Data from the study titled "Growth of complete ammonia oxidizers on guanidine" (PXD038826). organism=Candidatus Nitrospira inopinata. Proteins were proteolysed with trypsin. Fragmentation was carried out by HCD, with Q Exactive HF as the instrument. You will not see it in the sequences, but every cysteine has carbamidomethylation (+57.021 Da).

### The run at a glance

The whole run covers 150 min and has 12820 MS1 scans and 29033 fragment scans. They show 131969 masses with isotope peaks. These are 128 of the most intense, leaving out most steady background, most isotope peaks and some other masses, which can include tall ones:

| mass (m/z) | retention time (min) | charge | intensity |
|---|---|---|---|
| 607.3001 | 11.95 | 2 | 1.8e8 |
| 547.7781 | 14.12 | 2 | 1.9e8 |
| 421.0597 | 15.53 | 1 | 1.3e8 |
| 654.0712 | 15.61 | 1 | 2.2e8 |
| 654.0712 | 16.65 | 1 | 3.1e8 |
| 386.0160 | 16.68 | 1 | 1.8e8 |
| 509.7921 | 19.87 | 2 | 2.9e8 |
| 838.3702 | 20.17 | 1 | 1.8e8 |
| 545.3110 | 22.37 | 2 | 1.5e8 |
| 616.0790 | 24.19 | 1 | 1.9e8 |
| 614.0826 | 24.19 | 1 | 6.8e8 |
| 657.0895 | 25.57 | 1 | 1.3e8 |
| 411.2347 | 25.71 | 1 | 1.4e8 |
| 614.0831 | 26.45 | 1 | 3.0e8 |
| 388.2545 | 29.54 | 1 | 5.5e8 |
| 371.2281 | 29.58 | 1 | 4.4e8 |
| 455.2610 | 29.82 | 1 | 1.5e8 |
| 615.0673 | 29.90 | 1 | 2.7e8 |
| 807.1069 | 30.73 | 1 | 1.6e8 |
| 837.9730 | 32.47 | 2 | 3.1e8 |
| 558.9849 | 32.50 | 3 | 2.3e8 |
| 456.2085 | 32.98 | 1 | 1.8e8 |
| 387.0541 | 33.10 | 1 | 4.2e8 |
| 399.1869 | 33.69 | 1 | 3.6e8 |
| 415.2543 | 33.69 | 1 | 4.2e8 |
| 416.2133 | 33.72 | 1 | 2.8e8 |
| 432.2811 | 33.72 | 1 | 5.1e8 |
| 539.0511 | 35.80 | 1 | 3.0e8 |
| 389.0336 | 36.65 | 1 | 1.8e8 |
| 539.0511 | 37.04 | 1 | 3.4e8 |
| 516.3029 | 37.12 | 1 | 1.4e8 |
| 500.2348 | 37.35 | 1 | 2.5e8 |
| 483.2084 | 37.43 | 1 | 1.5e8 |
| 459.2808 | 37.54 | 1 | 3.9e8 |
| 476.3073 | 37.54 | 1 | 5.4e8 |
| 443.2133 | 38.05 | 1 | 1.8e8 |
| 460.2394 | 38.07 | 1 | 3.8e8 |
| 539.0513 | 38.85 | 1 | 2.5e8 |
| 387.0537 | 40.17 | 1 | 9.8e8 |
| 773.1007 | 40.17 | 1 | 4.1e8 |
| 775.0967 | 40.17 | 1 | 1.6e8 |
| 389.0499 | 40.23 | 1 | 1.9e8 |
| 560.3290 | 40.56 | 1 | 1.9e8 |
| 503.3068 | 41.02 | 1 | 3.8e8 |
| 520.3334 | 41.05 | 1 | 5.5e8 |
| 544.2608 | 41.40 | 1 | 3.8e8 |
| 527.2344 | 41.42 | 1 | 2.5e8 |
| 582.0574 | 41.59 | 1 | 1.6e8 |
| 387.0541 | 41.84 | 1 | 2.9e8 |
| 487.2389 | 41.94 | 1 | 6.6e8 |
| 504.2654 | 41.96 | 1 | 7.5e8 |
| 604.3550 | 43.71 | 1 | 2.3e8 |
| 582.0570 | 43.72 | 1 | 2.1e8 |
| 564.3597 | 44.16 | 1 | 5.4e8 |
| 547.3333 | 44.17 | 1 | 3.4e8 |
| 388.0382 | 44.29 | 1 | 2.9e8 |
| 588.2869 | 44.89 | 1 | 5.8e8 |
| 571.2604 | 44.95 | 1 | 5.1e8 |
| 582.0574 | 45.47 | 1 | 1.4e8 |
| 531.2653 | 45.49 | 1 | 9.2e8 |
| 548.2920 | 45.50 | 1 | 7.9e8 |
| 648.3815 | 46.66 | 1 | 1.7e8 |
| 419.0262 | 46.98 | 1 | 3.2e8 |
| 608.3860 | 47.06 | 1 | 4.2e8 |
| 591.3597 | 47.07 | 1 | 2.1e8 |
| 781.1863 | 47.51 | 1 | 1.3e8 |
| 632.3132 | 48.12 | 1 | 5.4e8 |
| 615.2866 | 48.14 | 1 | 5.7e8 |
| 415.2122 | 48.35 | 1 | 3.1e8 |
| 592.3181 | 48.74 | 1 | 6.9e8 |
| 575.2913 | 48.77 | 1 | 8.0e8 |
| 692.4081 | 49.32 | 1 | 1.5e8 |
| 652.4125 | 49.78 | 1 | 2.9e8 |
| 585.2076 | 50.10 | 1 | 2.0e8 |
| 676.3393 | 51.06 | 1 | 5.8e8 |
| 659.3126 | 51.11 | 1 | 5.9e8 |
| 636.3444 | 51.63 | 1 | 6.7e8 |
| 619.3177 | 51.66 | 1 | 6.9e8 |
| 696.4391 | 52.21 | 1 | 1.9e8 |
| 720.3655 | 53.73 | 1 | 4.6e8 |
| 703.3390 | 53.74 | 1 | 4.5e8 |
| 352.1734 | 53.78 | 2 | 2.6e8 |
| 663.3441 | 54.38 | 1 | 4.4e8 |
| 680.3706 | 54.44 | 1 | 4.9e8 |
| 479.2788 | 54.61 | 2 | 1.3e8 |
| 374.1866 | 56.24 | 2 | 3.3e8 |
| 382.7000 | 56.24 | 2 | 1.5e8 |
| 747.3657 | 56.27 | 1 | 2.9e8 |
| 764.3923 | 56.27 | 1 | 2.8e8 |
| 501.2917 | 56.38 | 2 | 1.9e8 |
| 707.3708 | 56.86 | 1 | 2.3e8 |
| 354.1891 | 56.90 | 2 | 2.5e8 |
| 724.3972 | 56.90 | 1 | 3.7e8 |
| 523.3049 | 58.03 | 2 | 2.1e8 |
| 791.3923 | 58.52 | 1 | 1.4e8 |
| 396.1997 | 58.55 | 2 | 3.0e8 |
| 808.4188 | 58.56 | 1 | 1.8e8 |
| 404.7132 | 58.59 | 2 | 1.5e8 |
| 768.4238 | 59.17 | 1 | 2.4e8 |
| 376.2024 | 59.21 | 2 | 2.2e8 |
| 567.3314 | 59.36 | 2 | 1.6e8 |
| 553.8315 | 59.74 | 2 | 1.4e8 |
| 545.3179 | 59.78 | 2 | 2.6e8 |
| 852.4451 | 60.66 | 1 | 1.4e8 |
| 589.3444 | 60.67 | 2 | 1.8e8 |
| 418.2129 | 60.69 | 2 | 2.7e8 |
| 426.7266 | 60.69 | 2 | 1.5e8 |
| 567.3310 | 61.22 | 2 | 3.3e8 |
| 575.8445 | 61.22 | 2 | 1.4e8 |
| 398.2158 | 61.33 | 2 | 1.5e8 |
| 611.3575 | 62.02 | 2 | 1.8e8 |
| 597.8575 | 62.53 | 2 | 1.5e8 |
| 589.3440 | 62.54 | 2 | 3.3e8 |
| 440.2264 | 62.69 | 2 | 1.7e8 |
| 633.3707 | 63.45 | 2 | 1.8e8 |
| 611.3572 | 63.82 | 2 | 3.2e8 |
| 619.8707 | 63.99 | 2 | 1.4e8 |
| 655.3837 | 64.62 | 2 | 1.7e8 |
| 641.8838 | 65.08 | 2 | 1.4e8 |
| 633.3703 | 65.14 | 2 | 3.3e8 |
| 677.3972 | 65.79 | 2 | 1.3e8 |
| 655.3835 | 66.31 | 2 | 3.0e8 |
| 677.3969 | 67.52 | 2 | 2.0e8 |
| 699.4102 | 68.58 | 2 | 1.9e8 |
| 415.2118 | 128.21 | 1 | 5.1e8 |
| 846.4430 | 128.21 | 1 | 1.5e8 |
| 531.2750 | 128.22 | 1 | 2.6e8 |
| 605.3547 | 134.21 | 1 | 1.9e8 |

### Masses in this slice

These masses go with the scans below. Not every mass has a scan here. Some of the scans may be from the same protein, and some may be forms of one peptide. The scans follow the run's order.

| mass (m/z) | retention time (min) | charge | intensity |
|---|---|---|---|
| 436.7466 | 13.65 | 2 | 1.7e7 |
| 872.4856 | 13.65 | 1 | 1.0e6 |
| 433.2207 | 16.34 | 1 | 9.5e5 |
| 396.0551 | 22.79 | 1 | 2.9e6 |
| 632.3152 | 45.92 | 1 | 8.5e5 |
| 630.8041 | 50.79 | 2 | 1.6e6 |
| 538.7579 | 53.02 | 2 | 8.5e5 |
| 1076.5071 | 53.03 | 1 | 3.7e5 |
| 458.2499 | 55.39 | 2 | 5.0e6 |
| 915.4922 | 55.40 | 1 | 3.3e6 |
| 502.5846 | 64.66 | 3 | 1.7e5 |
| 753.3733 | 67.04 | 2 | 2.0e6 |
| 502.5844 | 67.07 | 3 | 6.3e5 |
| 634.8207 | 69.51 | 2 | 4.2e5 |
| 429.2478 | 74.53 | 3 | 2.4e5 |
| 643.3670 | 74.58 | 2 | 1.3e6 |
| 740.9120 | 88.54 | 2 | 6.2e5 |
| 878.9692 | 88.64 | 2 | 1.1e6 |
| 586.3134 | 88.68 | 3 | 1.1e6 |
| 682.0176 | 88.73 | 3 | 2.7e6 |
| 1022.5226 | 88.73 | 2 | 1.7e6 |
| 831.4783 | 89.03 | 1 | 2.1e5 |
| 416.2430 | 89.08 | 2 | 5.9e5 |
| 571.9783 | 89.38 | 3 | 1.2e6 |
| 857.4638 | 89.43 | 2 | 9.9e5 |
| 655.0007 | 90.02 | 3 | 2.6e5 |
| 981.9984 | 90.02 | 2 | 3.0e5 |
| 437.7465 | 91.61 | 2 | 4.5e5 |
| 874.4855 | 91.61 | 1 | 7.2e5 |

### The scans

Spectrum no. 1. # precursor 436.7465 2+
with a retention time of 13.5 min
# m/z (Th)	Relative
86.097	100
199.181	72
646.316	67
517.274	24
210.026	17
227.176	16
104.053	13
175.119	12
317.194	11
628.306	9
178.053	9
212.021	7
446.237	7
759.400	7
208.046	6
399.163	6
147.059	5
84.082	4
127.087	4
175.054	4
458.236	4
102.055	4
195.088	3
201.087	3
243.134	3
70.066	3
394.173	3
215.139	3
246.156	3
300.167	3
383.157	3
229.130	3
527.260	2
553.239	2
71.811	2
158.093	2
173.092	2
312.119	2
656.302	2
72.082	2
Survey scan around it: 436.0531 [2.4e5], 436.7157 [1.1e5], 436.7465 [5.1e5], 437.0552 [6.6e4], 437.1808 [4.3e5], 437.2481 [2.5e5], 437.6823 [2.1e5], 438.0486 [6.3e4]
Marked peaks: 175.119 -> y1; 246.156 -> y2; 317.194 -> y3; 446.237 -> y4; 517.274 -> y5; 646.316 -> y6; 759.400 -> y7; 227.176 -> b2; 158.093 -> y1-NH3; 229.130 -> y2-NH3; 300.167 -> y3-NH3; 628.306 -> y6-H2O; 199.181 -> a2; 173.092 -> internal EA-CO; 201.087 -> internal EA; 215.139 -> internal IE-CO; 243.134 -> internal IE; 86.097 -> Imm-L/I; 102.055 -> Imm-E
Top hit: LIEAEAAR (firm)

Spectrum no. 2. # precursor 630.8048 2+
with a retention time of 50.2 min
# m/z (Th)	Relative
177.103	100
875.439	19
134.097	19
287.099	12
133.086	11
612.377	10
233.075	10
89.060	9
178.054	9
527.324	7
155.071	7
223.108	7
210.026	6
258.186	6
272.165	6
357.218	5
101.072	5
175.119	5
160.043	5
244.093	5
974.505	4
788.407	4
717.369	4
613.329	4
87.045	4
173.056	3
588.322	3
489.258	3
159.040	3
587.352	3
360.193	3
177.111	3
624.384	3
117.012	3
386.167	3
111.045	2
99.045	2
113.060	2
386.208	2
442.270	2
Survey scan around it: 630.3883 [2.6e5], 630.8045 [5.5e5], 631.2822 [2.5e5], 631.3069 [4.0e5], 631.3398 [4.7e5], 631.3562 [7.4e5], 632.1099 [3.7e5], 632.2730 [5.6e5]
Marked peaks: 175.119 -> y1; 489.258 -> y3; 588.322 -> y4; 717.369 -> y5; 788.407 -> y6; 875.439 -> y7; 974.505 -> y8; 159.040 -> b1; 287.099 -> b2; 386.167 -> b3; 101.072 -> Imm-Q
Top hit: (carb)-DQVSAEVWQR (good)

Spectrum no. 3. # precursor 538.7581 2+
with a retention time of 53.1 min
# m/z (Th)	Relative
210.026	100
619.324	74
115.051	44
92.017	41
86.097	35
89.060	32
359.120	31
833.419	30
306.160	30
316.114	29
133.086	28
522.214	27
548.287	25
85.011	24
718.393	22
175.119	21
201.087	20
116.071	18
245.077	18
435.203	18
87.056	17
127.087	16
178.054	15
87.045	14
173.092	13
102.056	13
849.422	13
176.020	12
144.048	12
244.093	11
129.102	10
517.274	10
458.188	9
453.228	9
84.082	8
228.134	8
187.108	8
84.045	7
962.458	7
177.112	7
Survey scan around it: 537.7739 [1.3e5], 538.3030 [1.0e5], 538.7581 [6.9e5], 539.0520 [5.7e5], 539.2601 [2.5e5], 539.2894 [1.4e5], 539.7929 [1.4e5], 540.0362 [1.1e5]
Marked peaks: 175.119 -> y1; 306.160 -> y2; 435.203 -> y3; 548.287 -> y4; 619.324 -> y5; 718.393 -> y6; 833.419 -> y7; 962.458 -> y8; 115.051 -> b1; 244.093 -> b2; 359.120 -> b3; 458.188 -> b4; 87.056 -> a1; 245.077 -> internal ED; 84.045 -> Imm-E-H2O; 86.097 -> Imm-L/I; 102.056 -> Imm-E
Top hit: (carb)-AEDVAIEMR (good)

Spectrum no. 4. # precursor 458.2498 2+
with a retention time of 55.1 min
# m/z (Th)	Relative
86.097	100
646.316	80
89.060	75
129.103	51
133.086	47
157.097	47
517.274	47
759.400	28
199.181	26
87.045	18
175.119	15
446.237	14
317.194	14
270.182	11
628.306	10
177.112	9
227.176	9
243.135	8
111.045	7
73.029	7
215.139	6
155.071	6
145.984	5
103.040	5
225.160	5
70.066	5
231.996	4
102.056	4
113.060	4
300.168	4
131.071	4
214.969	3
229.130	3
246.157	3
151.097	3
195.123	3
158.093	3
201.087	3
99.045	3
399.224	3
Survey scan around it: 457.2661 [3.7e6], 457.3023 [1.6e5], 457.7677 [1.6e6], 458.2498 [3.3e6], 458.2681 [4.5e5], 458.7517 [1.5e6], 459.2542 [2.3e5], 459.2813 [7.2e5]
Against scan 1, the neutral mass is about 43.01 Da heavier. Recurring here: that scan's y1, y2, y3, y4, y5, y6 and y7. Moved by the same mass: scan 1's b2 to 270.182.
Marked peaks: 175.119 -> y1; 246.157 -> y2; 317.194 -> y3; 446.237 -> y4; 517.274 -> y5; 646.316 -> y6; 759.400 -> y7; 157.097 -> b1; 270.182 -> b2; 399.224 -> b3; 158.093 -> y1-NH3; 229.130 -> y2-NH3; 300.168 -> y3-NH3; 628.306 -> y6-H2O; 129.103 -> a1; 201.087 -> internal EA; 215.139 -> internal IE-CO; 243.135 -> internal IE; 86.097 -> Imm-L/I; 102.056 -> Imm-E
Top hit: (carb)-LIEAEAAR (good)

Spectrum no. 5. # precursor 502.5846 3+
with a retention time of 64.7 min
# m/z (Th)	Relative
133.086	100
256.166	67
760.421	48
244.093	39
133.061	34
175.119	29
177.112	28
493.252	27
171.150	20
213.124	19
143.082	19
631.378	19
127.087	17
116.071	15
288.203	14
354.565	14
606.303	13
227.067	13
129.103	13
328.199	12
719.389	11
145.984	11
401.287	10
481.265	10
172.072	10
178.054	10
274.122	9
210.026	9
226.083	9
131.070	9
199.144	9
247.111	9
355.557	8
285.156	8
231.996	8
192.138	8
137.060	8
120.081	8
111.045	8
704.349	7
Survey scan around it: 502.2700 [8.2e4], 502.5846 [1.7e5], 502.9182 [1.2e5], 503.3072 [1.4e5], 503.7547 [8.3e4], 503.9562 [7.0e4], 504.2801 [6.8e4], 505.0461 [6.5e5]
Marked peaks: no ion series assigned
Top hit: no peptide assigned

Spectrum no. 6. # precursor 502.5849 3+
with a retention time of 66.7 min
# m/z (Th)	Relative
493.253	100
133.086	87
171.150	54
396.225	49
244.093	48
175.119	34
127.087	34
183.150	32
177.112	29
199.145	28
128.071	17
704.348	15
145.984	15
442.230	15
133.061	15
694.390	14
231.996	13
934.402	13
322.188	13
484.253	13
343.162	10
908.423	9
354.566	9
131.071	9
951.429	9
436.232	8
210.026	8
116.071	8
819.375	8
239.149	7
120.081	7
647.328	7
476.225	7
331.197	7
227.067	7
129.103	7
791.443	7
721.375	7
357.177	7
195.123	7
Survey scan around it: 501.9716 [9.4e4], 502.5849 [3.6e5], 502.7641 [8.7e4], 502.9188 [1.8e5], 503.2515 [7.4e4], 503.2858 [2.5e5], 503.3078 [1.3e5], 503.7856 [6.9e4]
Marked peaks: 175.119 -> y1; 322.188 -> y2; 436.232 -> y3; 493.253 -> y4; 721.375 -> y6; 951.429 -> y8; 199.145 -> b2; 442.230 -> b4; 647.328 -> y5-NH3; 704.348 -> y6-NH3; 819.375 -> y7-NH3; 934.402 -> y8-NH3; 171.150 -> a2; 244.093 -> internal DQ; 343.162 -> internal VDQ; 357.177 -> internal DQI; 120.081 -> Imm-F
Top hit: VVDQIDDGK(carb)GNFR (good)

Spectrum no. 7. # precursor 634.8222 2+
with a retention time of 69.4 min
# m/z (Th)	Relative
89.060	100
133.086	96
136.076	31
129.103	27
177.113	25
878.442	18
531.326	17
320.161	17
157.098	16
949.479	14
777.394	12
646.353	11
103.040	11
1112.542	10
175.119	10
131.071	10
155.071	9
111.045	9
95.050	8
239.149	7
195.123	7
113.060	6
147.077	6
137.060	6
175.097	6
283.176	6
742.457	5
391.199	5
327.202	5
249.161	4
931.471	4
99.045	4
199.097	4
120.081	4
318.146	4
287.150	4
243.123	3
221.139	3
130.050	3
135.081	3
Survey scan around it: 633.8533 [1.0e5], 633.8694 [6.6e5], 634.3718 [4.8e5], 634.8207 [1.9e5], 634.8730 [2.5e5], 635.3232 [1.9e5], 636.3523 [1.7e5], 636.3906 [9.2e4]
Marked peaks: 175.119 -> y1; 531.326 -> y5; 646.353 -> y6; 777.394 -> y7; 878.442 -> y8; 949.479 -> y9; 1112.542 -> y10; 157.098 -> b1; 320.161 -> b2; 391.199 -> b3; 931.471 -> y9-H2O; 129.103 -> a1; 136.076 -> Imm-Y
Top hit: (carb)-IYATMDGTVVR (good)

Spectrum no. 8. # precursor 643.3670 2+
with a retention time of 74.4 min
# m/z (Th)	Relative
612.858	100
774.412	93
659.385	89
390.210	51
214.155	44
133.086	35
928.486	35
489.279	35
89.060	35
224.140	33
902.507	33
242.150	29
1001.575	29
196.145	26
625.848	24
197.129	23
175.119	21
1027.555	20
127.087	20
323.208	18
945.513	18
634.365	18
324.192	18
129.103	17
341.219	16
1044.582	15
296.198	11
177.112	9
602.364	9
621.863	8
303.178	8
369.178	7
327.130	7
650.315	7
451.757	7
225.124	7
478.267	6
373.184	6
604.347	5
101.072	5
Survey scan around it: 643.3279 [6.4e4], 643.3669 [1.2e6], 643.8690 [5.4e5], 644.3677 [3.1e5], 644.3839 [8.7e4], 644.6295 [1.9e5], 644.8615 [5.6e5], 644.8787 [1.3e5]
Marked peaks: 175.119 -> y1; 303.178 -> y2; 390.210 -> y3; 489.279 -> y4; 602.364 -> y5; 659.385 -> y6; 774.412 -> y7; 945.513 -> y8; 1044.582 -> y9; 242.150 -> b2; 341.219 -> b3; 373.184 -> y3-NH3; 928.486 -> y8-NH3; 1027.555 -> y9-NH3; 224.140 -> b2-H2O; 225.124 -> b2-NH3; 323.208 -> b3-H2O; 324.192 -> b3-NH3; 101.072 -> a1; 214.155 -> a2; 634.365 -> parent-H2O²⁺
Top hit: QLVK(carb)DGLVSQR (good)

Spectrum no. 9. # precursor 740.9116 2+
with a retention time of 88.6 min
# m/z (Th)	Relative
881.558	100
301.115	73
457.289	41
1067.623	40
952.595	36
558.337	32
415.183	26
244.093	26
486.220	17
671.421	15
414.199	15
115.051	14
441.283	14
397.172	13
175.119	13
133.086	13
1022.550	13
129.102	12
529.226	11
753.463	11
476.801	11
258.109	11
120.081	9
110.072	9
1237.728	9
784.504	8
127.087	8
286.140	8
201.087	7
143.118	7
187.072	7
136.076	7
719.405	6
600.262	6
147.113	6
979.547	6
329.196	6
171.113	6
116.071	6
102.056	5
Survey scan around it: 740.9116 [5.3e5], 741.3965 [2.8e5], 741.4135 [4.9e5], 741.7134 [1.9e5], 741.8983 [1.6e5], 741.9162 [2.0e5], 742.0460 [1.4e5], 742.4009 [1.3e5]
Marked peaks: 147.113 -> y1; 457.289 -> y4; 558.337 -> y5; 671.421 -> y6; 784.504 -> y7; 881.558 -> y8; 441.283 -> y8²⁺; 952.595 -> y9; 476.801 -> y9²⁺; 1067.623 -> y10; 1237.728 -> y12; 115.051 -> b1; 244.093 -> b2; 301.115 -> b3; 414.199 -> b4; 529.226 -> b5; 600.262 -> b6; 129.102 -> y1-H2O; 143.118 -> internal GL-CO; 171.113 -> internal GL; 187.072 -> internal EG; 286.140 -> internal GLD; 415.183 -> internal EGLD; 102.056 -> Imm-E
Top hit: (carb)-AEGLDAPLLTPGRK (good)

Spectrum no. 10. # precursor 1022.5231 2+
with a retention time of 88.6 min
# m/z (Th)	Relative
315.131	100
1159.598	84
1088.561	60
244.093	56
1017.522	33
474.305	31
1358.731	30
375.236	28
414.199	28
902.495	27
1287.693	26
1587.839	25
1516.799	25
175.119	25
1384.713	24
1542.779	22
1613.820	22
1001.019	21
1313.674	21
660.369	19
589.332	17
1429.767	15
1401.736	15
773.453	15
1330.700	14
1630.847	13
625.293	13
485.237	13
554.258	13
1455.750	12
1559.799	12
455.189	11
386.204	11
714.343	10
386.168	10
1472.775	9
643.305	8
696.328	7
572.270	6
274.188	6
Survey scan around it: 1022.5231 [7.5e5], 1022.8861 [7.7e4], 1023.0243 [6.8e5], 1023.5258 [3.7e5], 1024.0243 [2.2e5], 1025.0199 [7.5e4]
Marked peaks: 175.119 -> y1; 274.188 -> y2; 375.236 -> y3; 474.305 -> y4; 589.332 -> y5; 660.369 -> y6; 773.453 -> y7; 902.495 -> y8; 1017.522 -> y9; 1088.561 -> y10; 1159.598 -> y11; 1330.700 -> y12; 1401.736 -> y13; 1472.775 -> y14; 1559.799 -> y15; 1630.847 -> y16; 244.093 -> b2; 315.131 -> b3; 414.199 -> b4; 485.237 -> b5; 572.270 -> b6; 643.305 -> b7; 714.343 -> b8; 1313.674 -> y12-NH3; 1384.713 -> y13-NH3; 1455.750 -> y14-NH3; 1542.779 -> y15-NH3; 1613.820 -> y16-NH3; 554.258 -> b6-H2O; 625.293 -> b7-H2O; 696.328 -> b8-H2O; 386.204 -> a4
Top hit: DQAVASAAK(carb)AADELADVTVR (good)

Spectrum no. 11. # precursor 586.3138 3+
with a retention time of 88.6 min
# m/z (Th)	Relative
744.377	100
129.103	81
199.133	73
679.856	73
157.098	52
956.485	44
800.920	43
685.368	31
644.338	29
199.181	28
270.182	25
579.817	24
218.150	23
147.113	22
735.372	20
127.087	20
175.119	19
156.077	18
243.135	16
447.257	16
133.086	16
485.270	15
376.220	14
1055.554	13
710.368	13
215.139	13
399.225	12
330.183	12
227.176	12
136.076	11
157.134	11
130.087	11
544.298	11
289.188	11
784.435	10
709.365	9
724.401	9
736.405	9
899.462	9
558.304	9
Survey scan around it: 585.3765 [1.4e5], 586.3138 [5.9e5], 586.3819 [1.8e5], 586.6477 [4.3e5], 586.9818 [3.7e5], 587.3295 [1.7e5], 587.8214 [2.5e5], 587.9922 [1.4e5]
Compared with scan 4, this peptide measures about 841.43 Da heavier. Recurring here: scan 4's b1, b2 and b3.
Marked peaks: 147.113 -> y1; 218.150 -> y2; 289.188 -> y3; 376.220 -> y4; 447.257 -> y5; 544.298 -> y11²⁺; 579.817 -> y12²⁺; 644.338 -> y13²⁺; 679.856 -> y14²⁺; 744.377 -> y15²⁺; 800.920 -> y16²⁺; 157.098 -> b1; 270.182 -> b2; 399.225 -> b3; 130.087 -> y1-NH3; 735.372 -> y15-H2O²⁺; 129.103 -> a1; 215.139 -> internal IE-CO; 243.135 -> internal IE
Top hit: (carb)-LIEAEAARDQAVASAAK (good)

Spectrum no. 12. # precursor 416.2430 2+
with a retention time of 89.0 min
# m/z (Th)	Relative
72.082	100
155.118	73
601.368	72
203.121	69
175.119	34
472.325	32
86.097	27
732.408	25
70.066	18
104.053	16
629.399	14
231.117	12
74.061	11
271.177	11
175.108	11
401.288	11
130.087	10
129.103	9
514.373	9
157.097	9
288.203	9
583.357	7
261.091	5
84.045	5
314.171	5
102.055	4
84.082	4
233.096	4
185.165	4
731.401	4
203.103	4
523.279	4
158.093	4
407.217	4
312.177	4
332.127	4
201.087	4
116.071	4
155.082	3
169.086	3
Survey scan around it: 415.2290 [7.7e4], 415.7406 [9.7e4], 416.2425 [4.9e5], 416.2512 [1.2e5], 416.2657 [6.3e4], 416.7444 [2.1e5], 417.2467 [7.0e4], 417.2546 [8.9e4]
Marked peaks: 175.119 -> y1; 288.203 -> y2; 401.288 -> y3; 472.325 -> y4; 601.368 -> y5; 732.408 -> y6; 231.117 -> b2; 158.093 -> y1-NH3; 271.177 -> y2-NH3; 583.357 -> y5-H2O; 203.121 -> a2; 201.087 -> internal EA; 233.096 -> internal ME-CO; 261.091 -> internal ME; 314.171 -> internal EAI; 332.127 -> internal MEA; 72.082 -> Imm-V; 84.045 -> Imm-E-H2O; 86.097 -> Imm-L/I; 102.055 -> Imm-E; 104.053 -> Imm-M
Top hit: VMEAILR (firm)

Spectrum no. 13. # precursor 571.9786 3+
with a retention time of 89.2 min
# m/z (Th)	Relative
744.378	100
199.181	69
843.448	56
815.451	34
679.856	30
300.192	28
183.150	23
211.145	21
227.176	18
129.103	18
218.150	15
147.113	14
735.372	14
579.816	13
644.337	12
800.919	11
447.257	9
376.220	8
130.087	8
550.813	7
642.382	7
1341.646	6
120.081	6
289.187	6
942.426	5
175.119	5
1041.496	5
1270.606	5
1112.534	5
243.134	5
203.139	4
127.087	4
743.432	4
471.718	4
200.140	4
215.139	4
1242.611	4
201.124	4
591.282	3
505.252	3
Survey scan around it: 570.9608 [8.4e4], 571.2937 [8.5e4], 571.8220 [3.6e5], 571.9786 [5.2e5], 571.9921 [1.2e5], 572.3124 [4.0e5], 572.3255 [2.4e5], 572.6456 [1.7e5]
Compared with scan 11, this peptide measures about 43.01 Da lighter. Shared peaks include that scan's y3, y4, y5, y12²⁺, y13²⁺, y14²⁺, y15²⁺ and y16²⁺. Moved by the same mass: that scan's b2 to 227.176.
Marked peaks: 147.113 -> y1; 218.150 -> y2; 289.187 -> y3; 376.220 -> y4; 447.257 -> y5; 579.816 -> y12²⁺; 644.337 -> y13²⁺; 679.856 -> y14²⁺; 744.378 -> y15²⁺; 800.919 -> y16²⁺; 227.176 -> b2; 129.103 -> y1-H2O; 130.087 -> y1-NH3; 200.140 -> y2-H2O; 201.124 -> y2-NH3; 735.372 -> y15-H2O²⁺; 199.181 -> a2; 215.139 -> internal IE-CO; 243.134 -> internal IE
Top hit: LIEAEAARDQAVASAAK (firm)

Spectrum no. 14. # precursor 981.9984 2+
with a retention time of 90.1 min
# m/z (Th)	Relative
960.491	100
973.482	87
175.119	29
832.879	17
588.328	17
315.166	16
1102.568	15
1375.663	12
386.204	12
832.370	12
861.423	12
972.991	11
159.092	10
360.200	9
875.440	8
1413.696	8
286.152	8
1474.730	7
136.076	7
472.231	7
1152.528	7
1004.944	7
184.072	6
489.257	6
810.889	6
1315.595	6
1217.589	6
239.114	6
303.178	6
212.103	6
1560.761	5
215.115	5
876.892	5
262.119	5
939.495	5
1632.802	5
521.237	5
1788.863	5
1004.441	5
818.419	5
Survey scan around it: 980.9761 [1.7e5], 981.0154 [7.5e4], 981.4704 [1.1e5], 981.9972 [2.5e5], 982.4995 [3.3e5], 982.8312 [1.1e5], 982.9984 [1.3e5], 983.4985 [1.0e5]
Against scan 2, the neutral mass is about 702.39 Da heavier. Shared peaks include that scan's y1, y3, y4 and y7. Moved by the same mass: that scan's b1 to 861.423 (b8 here).
Marked peaks: 175.119 -> y1; 303.178 -> y2; 489.257 -> y3; 588.328 -> y4; 875.440 -> y7; 1102.568 -> y9; 1217.589 -> y10; 315.166 -> b3; 386.204 -> b4; 861.423 -> b8; 1375.663 -> b13; 1474.730 -> b14; 1788.863 -> b16; 286.152 -> y2-NH3; 472.231 -> y3-NH3; 1413.696 -> y12-NH3; 1560.761 -> y13-NH3; 184.072 -> b2-H2O; 972.991 -> parent-H2O²⁺; 973.482 -> parent-NH3²⁺; 159.092 -> Imm-W
Top hit: (carb)-SALAFGRDQVSAEVWQR (good)

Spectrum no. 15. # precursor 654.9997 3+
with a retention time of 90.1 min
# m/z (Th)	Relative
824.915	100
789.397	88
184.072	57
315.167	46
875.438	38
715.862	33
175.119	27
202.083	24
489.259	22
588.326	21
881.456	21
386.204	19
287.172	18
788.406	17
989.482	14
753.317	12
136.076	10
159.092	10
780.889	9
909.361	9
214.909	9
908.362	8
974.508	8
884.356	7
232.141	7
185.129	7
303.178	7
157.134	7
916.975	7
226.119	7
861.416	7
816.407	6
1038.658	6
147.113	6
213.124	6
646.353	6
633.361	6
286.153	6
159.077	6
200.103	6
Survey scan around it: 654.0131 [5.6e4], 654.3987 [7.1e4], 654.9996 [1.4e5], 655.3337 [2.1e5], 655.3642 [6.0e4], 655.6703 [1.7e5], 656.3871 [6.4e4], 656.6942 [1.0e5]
The same neutral mass as scan 14, in a different charge state and at about the same time. The peaks in common include scan 14's b3, b4, b8, y1, y2, y3, y4 and y7.
Marked peaks: 175.119 -> y1; 303.178 -> y2; 489.259 -> y3; 588.326 -> y4; 788.406 -> y6; 875.438 -> y7; 974.508 -> y8; 715.862 -> y12²⁺; 789.397 -> y13²⁺; 824.915 -> y14²⁺; 881.456 -> y15²⁺; 916.975 -> y16²⁺; 202.083 -> b2; 315.167 -> b3; 386.204 -> b4; 861.416 -> b8; 989.482 -> b9; 286.153 -> y2-NH3; 780.889 -> y13-NH3²⁺; 816.407 -> y14-NH3²⁺; 184.072 -> b2-H2O; 287.172 -> a3; 157.134 -> internal AL-CO; 159.077 -> internal SA; 185.129 -> internal AL; 159.092 -> Imm-W
Top hit: (carb)-SALAFGRDQVSAEVWQR (good)

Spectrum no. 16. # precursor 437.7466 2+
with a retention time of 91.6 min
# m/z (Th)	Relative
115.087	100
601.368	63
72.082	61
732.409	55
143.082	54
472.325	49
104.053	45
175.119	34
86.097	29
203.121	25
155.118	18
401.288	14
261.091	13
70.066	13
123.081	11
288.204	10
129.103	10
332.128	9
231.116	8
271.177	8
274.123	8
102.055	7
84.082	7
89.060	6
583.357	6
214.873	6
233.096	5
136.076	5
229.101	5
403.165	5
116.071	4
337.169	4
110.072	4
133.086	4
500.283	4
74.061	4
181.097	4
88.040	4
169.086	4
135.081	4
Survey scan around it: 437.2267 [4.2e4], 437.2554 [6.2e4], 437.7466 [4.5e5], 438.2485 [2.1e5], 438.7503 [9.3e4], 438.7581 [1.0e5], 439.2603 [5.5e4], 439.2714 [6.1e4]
Relative to scan 12, the neutral mass is about 43.01 Da heavier. Recurring here: that scan's y1, y2, y3, y4, y5 and y6. Shifted by that mass: scan 12's b2 to 274.123.
Marked peaks: 175.119 -> y1; 288.204 -> y2; 401.288 -> y3; 472.325 -> y4; 601.368 -> y5; 732.409 -> y6; 143.082 -> b1; 274.123 -> b2; 403.165 -> b3; 271.177 -> y2-NH3; 583.357 -> y5-H2O; 115.087 -> a1; 233.096 -> internal ME-CO; 261.091 -> internal ME; 332.128 -> internal MEA; 72.082 -> Imm-V; 86.097 -> Imm-L/I; 102.055 -> Imm-E; 104.053 -> Imm-M
Top hit: (carb)-VMEAILR (good)

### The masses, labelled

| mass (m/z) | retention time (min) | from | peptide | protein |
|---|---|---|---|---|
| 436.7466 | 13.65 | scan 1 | LIEAEAAR | Putative Efflux transporter, membrane fusion protein (A0A0S4KQK5) |
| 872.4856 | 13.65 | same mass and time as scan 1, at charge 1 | LIEAEAAR | Putative Efflux transporter, membrane fusion protein (A0A0S4KQK5) |
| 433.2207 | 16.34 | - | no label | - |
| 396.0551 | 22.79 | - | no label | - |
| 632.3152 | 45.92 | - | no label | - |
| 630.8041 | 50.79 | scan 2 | (carb)-DQVSAEVWQR | Putative Efflux transporter, membrane fusion protein (A0A0S4KQK5) |
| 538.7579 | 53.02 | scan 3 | (carb)-AEDVAIEMR | Putative Efflux transporter, membrane fusion protein (A0A0S4KQK5) |
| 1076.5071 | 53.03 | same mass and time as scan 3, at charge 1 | (carb)-AEDVAIEMR | Putative Efflux transporter, membrane fusion protein (A0A0S4KQK5) |
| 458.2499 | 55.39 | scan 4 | (carb)-LIEAEAAR | Putative Efflux transporter, membrane fusion protein (A0A0S4KQK5) |
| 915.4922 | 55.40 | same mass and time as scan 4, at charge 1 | (carb)-LIEAEAAR | Putative Efflux transporter, membrane fusion protein (A0A0S4KQK5) |
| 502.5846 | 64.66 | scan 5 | no label | - |
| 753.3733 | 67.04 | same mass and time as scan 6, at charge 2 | VVDQIDDGK(carb)GNFR | Putative Efflux transporter, membrane fusion protein (A0A0S4KQK5) |
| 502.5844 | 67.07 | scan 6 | VVDQIDDGK(carb)GNFR | Putative Efflux transporter, membrane fusion protein (A0A0S4KQK5) |
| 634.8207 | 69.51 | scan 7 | (carb)-IYATMDGTVVR | Putative Efflux transporter, membrane fusion protein (A0A0S4KQK5) |
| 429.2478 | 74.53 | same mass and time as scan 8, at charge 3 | QLVK(carb)DGLVSQR | Putative Efflux transporter, membrane fusion protein (A0A0S4KQK5) |
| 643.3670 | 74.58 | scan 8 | QLVK(carb)DGLVSQR | Putative Efflux transporter, membrane fusion protein (A0A0S4KQK5) |
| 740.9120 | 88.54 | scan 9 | (carb)-AEGLDAPLLTPGRK | Putative Efflux transporter, membrane fusion protein (A0A0S4KQK5) |
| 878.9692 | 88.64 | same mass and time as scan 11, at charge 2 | (carb)-LIEAEAARDQAVASAAK | Putative Efflux transporter, membrane fusion protein (A0A0S4KQK5) |
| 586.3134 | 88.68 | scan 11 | (carb)-LIEAEAARDQAVASAAK | Putative Efflux transporter, membrane fusion protein (A0A0S4KQK5) |
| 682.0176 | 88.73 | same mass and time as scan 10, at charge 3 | DQAVASAAK(carb)AADELADVTVR | Putative Efflux transporter, membrane fusion protein (A0A0S4KQK5) |
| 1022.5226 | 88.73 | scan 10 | DQAVASAAK(carb)AADELADVTVR | Putative Efflux transporter, membrane fusion protein (A0A0S4KQK5) |
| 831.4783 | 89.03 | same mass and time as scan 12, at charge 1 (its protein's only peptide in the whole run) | VMEAILR | Putative 3-demethylubiquinone-9 3-O-methyltransferase (A0A0S4KT64) (rests on one peptide) |
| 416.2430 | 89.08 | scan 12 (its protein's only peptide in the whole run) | VMEAILR | Putative 3-demethylubiquinone-9 3-O-methyltransferase (A0A0S4KT64) (rests on one peptide) |
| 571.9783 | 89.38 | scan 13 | LIEAEAARDQAVASAAK | Putative Efflux transporter, membrane fusion protein (A0A0S4KQK5) |
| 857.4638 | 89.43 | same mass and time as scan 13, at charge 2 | LIEAEAARDQAVASAAK | Putative Efflux transporter, membrane fusion protein (A0A0S4KQK5) |
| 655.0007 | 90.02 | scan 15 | (carb)-SALAFGRDQVSAEVWQR | Putative Efflux transporter, membrane fusion protein (A0A0S4KQK5) |
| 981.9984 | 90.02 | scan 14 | (carb)-SALAFGRDQVSAEVWQR | Putative Efflux transporter, membrane fusion protein (A0A0S4KQK5) |
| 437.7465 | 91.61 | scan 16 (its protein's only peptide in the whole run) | (carb)-VMEAILR | Putative 3-demethylubiquinone-9 3-O-methyltransferase (A0A0S4KT64) (rests on one peptide) |
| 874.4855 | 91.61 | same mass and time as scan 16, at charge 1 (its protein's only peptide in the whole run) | (carb)-VMEAILR | Putative 3-demethylubiquinone-9 3-O-methyltransferase (A0A0S4KT64) (rests on one peptide) |

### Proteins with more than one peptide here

- Scans 1, 2, 3, 4, 6, 7, 8, 9, 10, 11, 13, 14 and 15: 10 peptides of Putative Efflux transporter, membrane fusion protein (NITINOP_0488, A0A0S4KQK5, Candidatus Nitrospira). These scans cover residues 213-223, 254-298, 311-321, 344-366 and 396-408 of its 480 residues.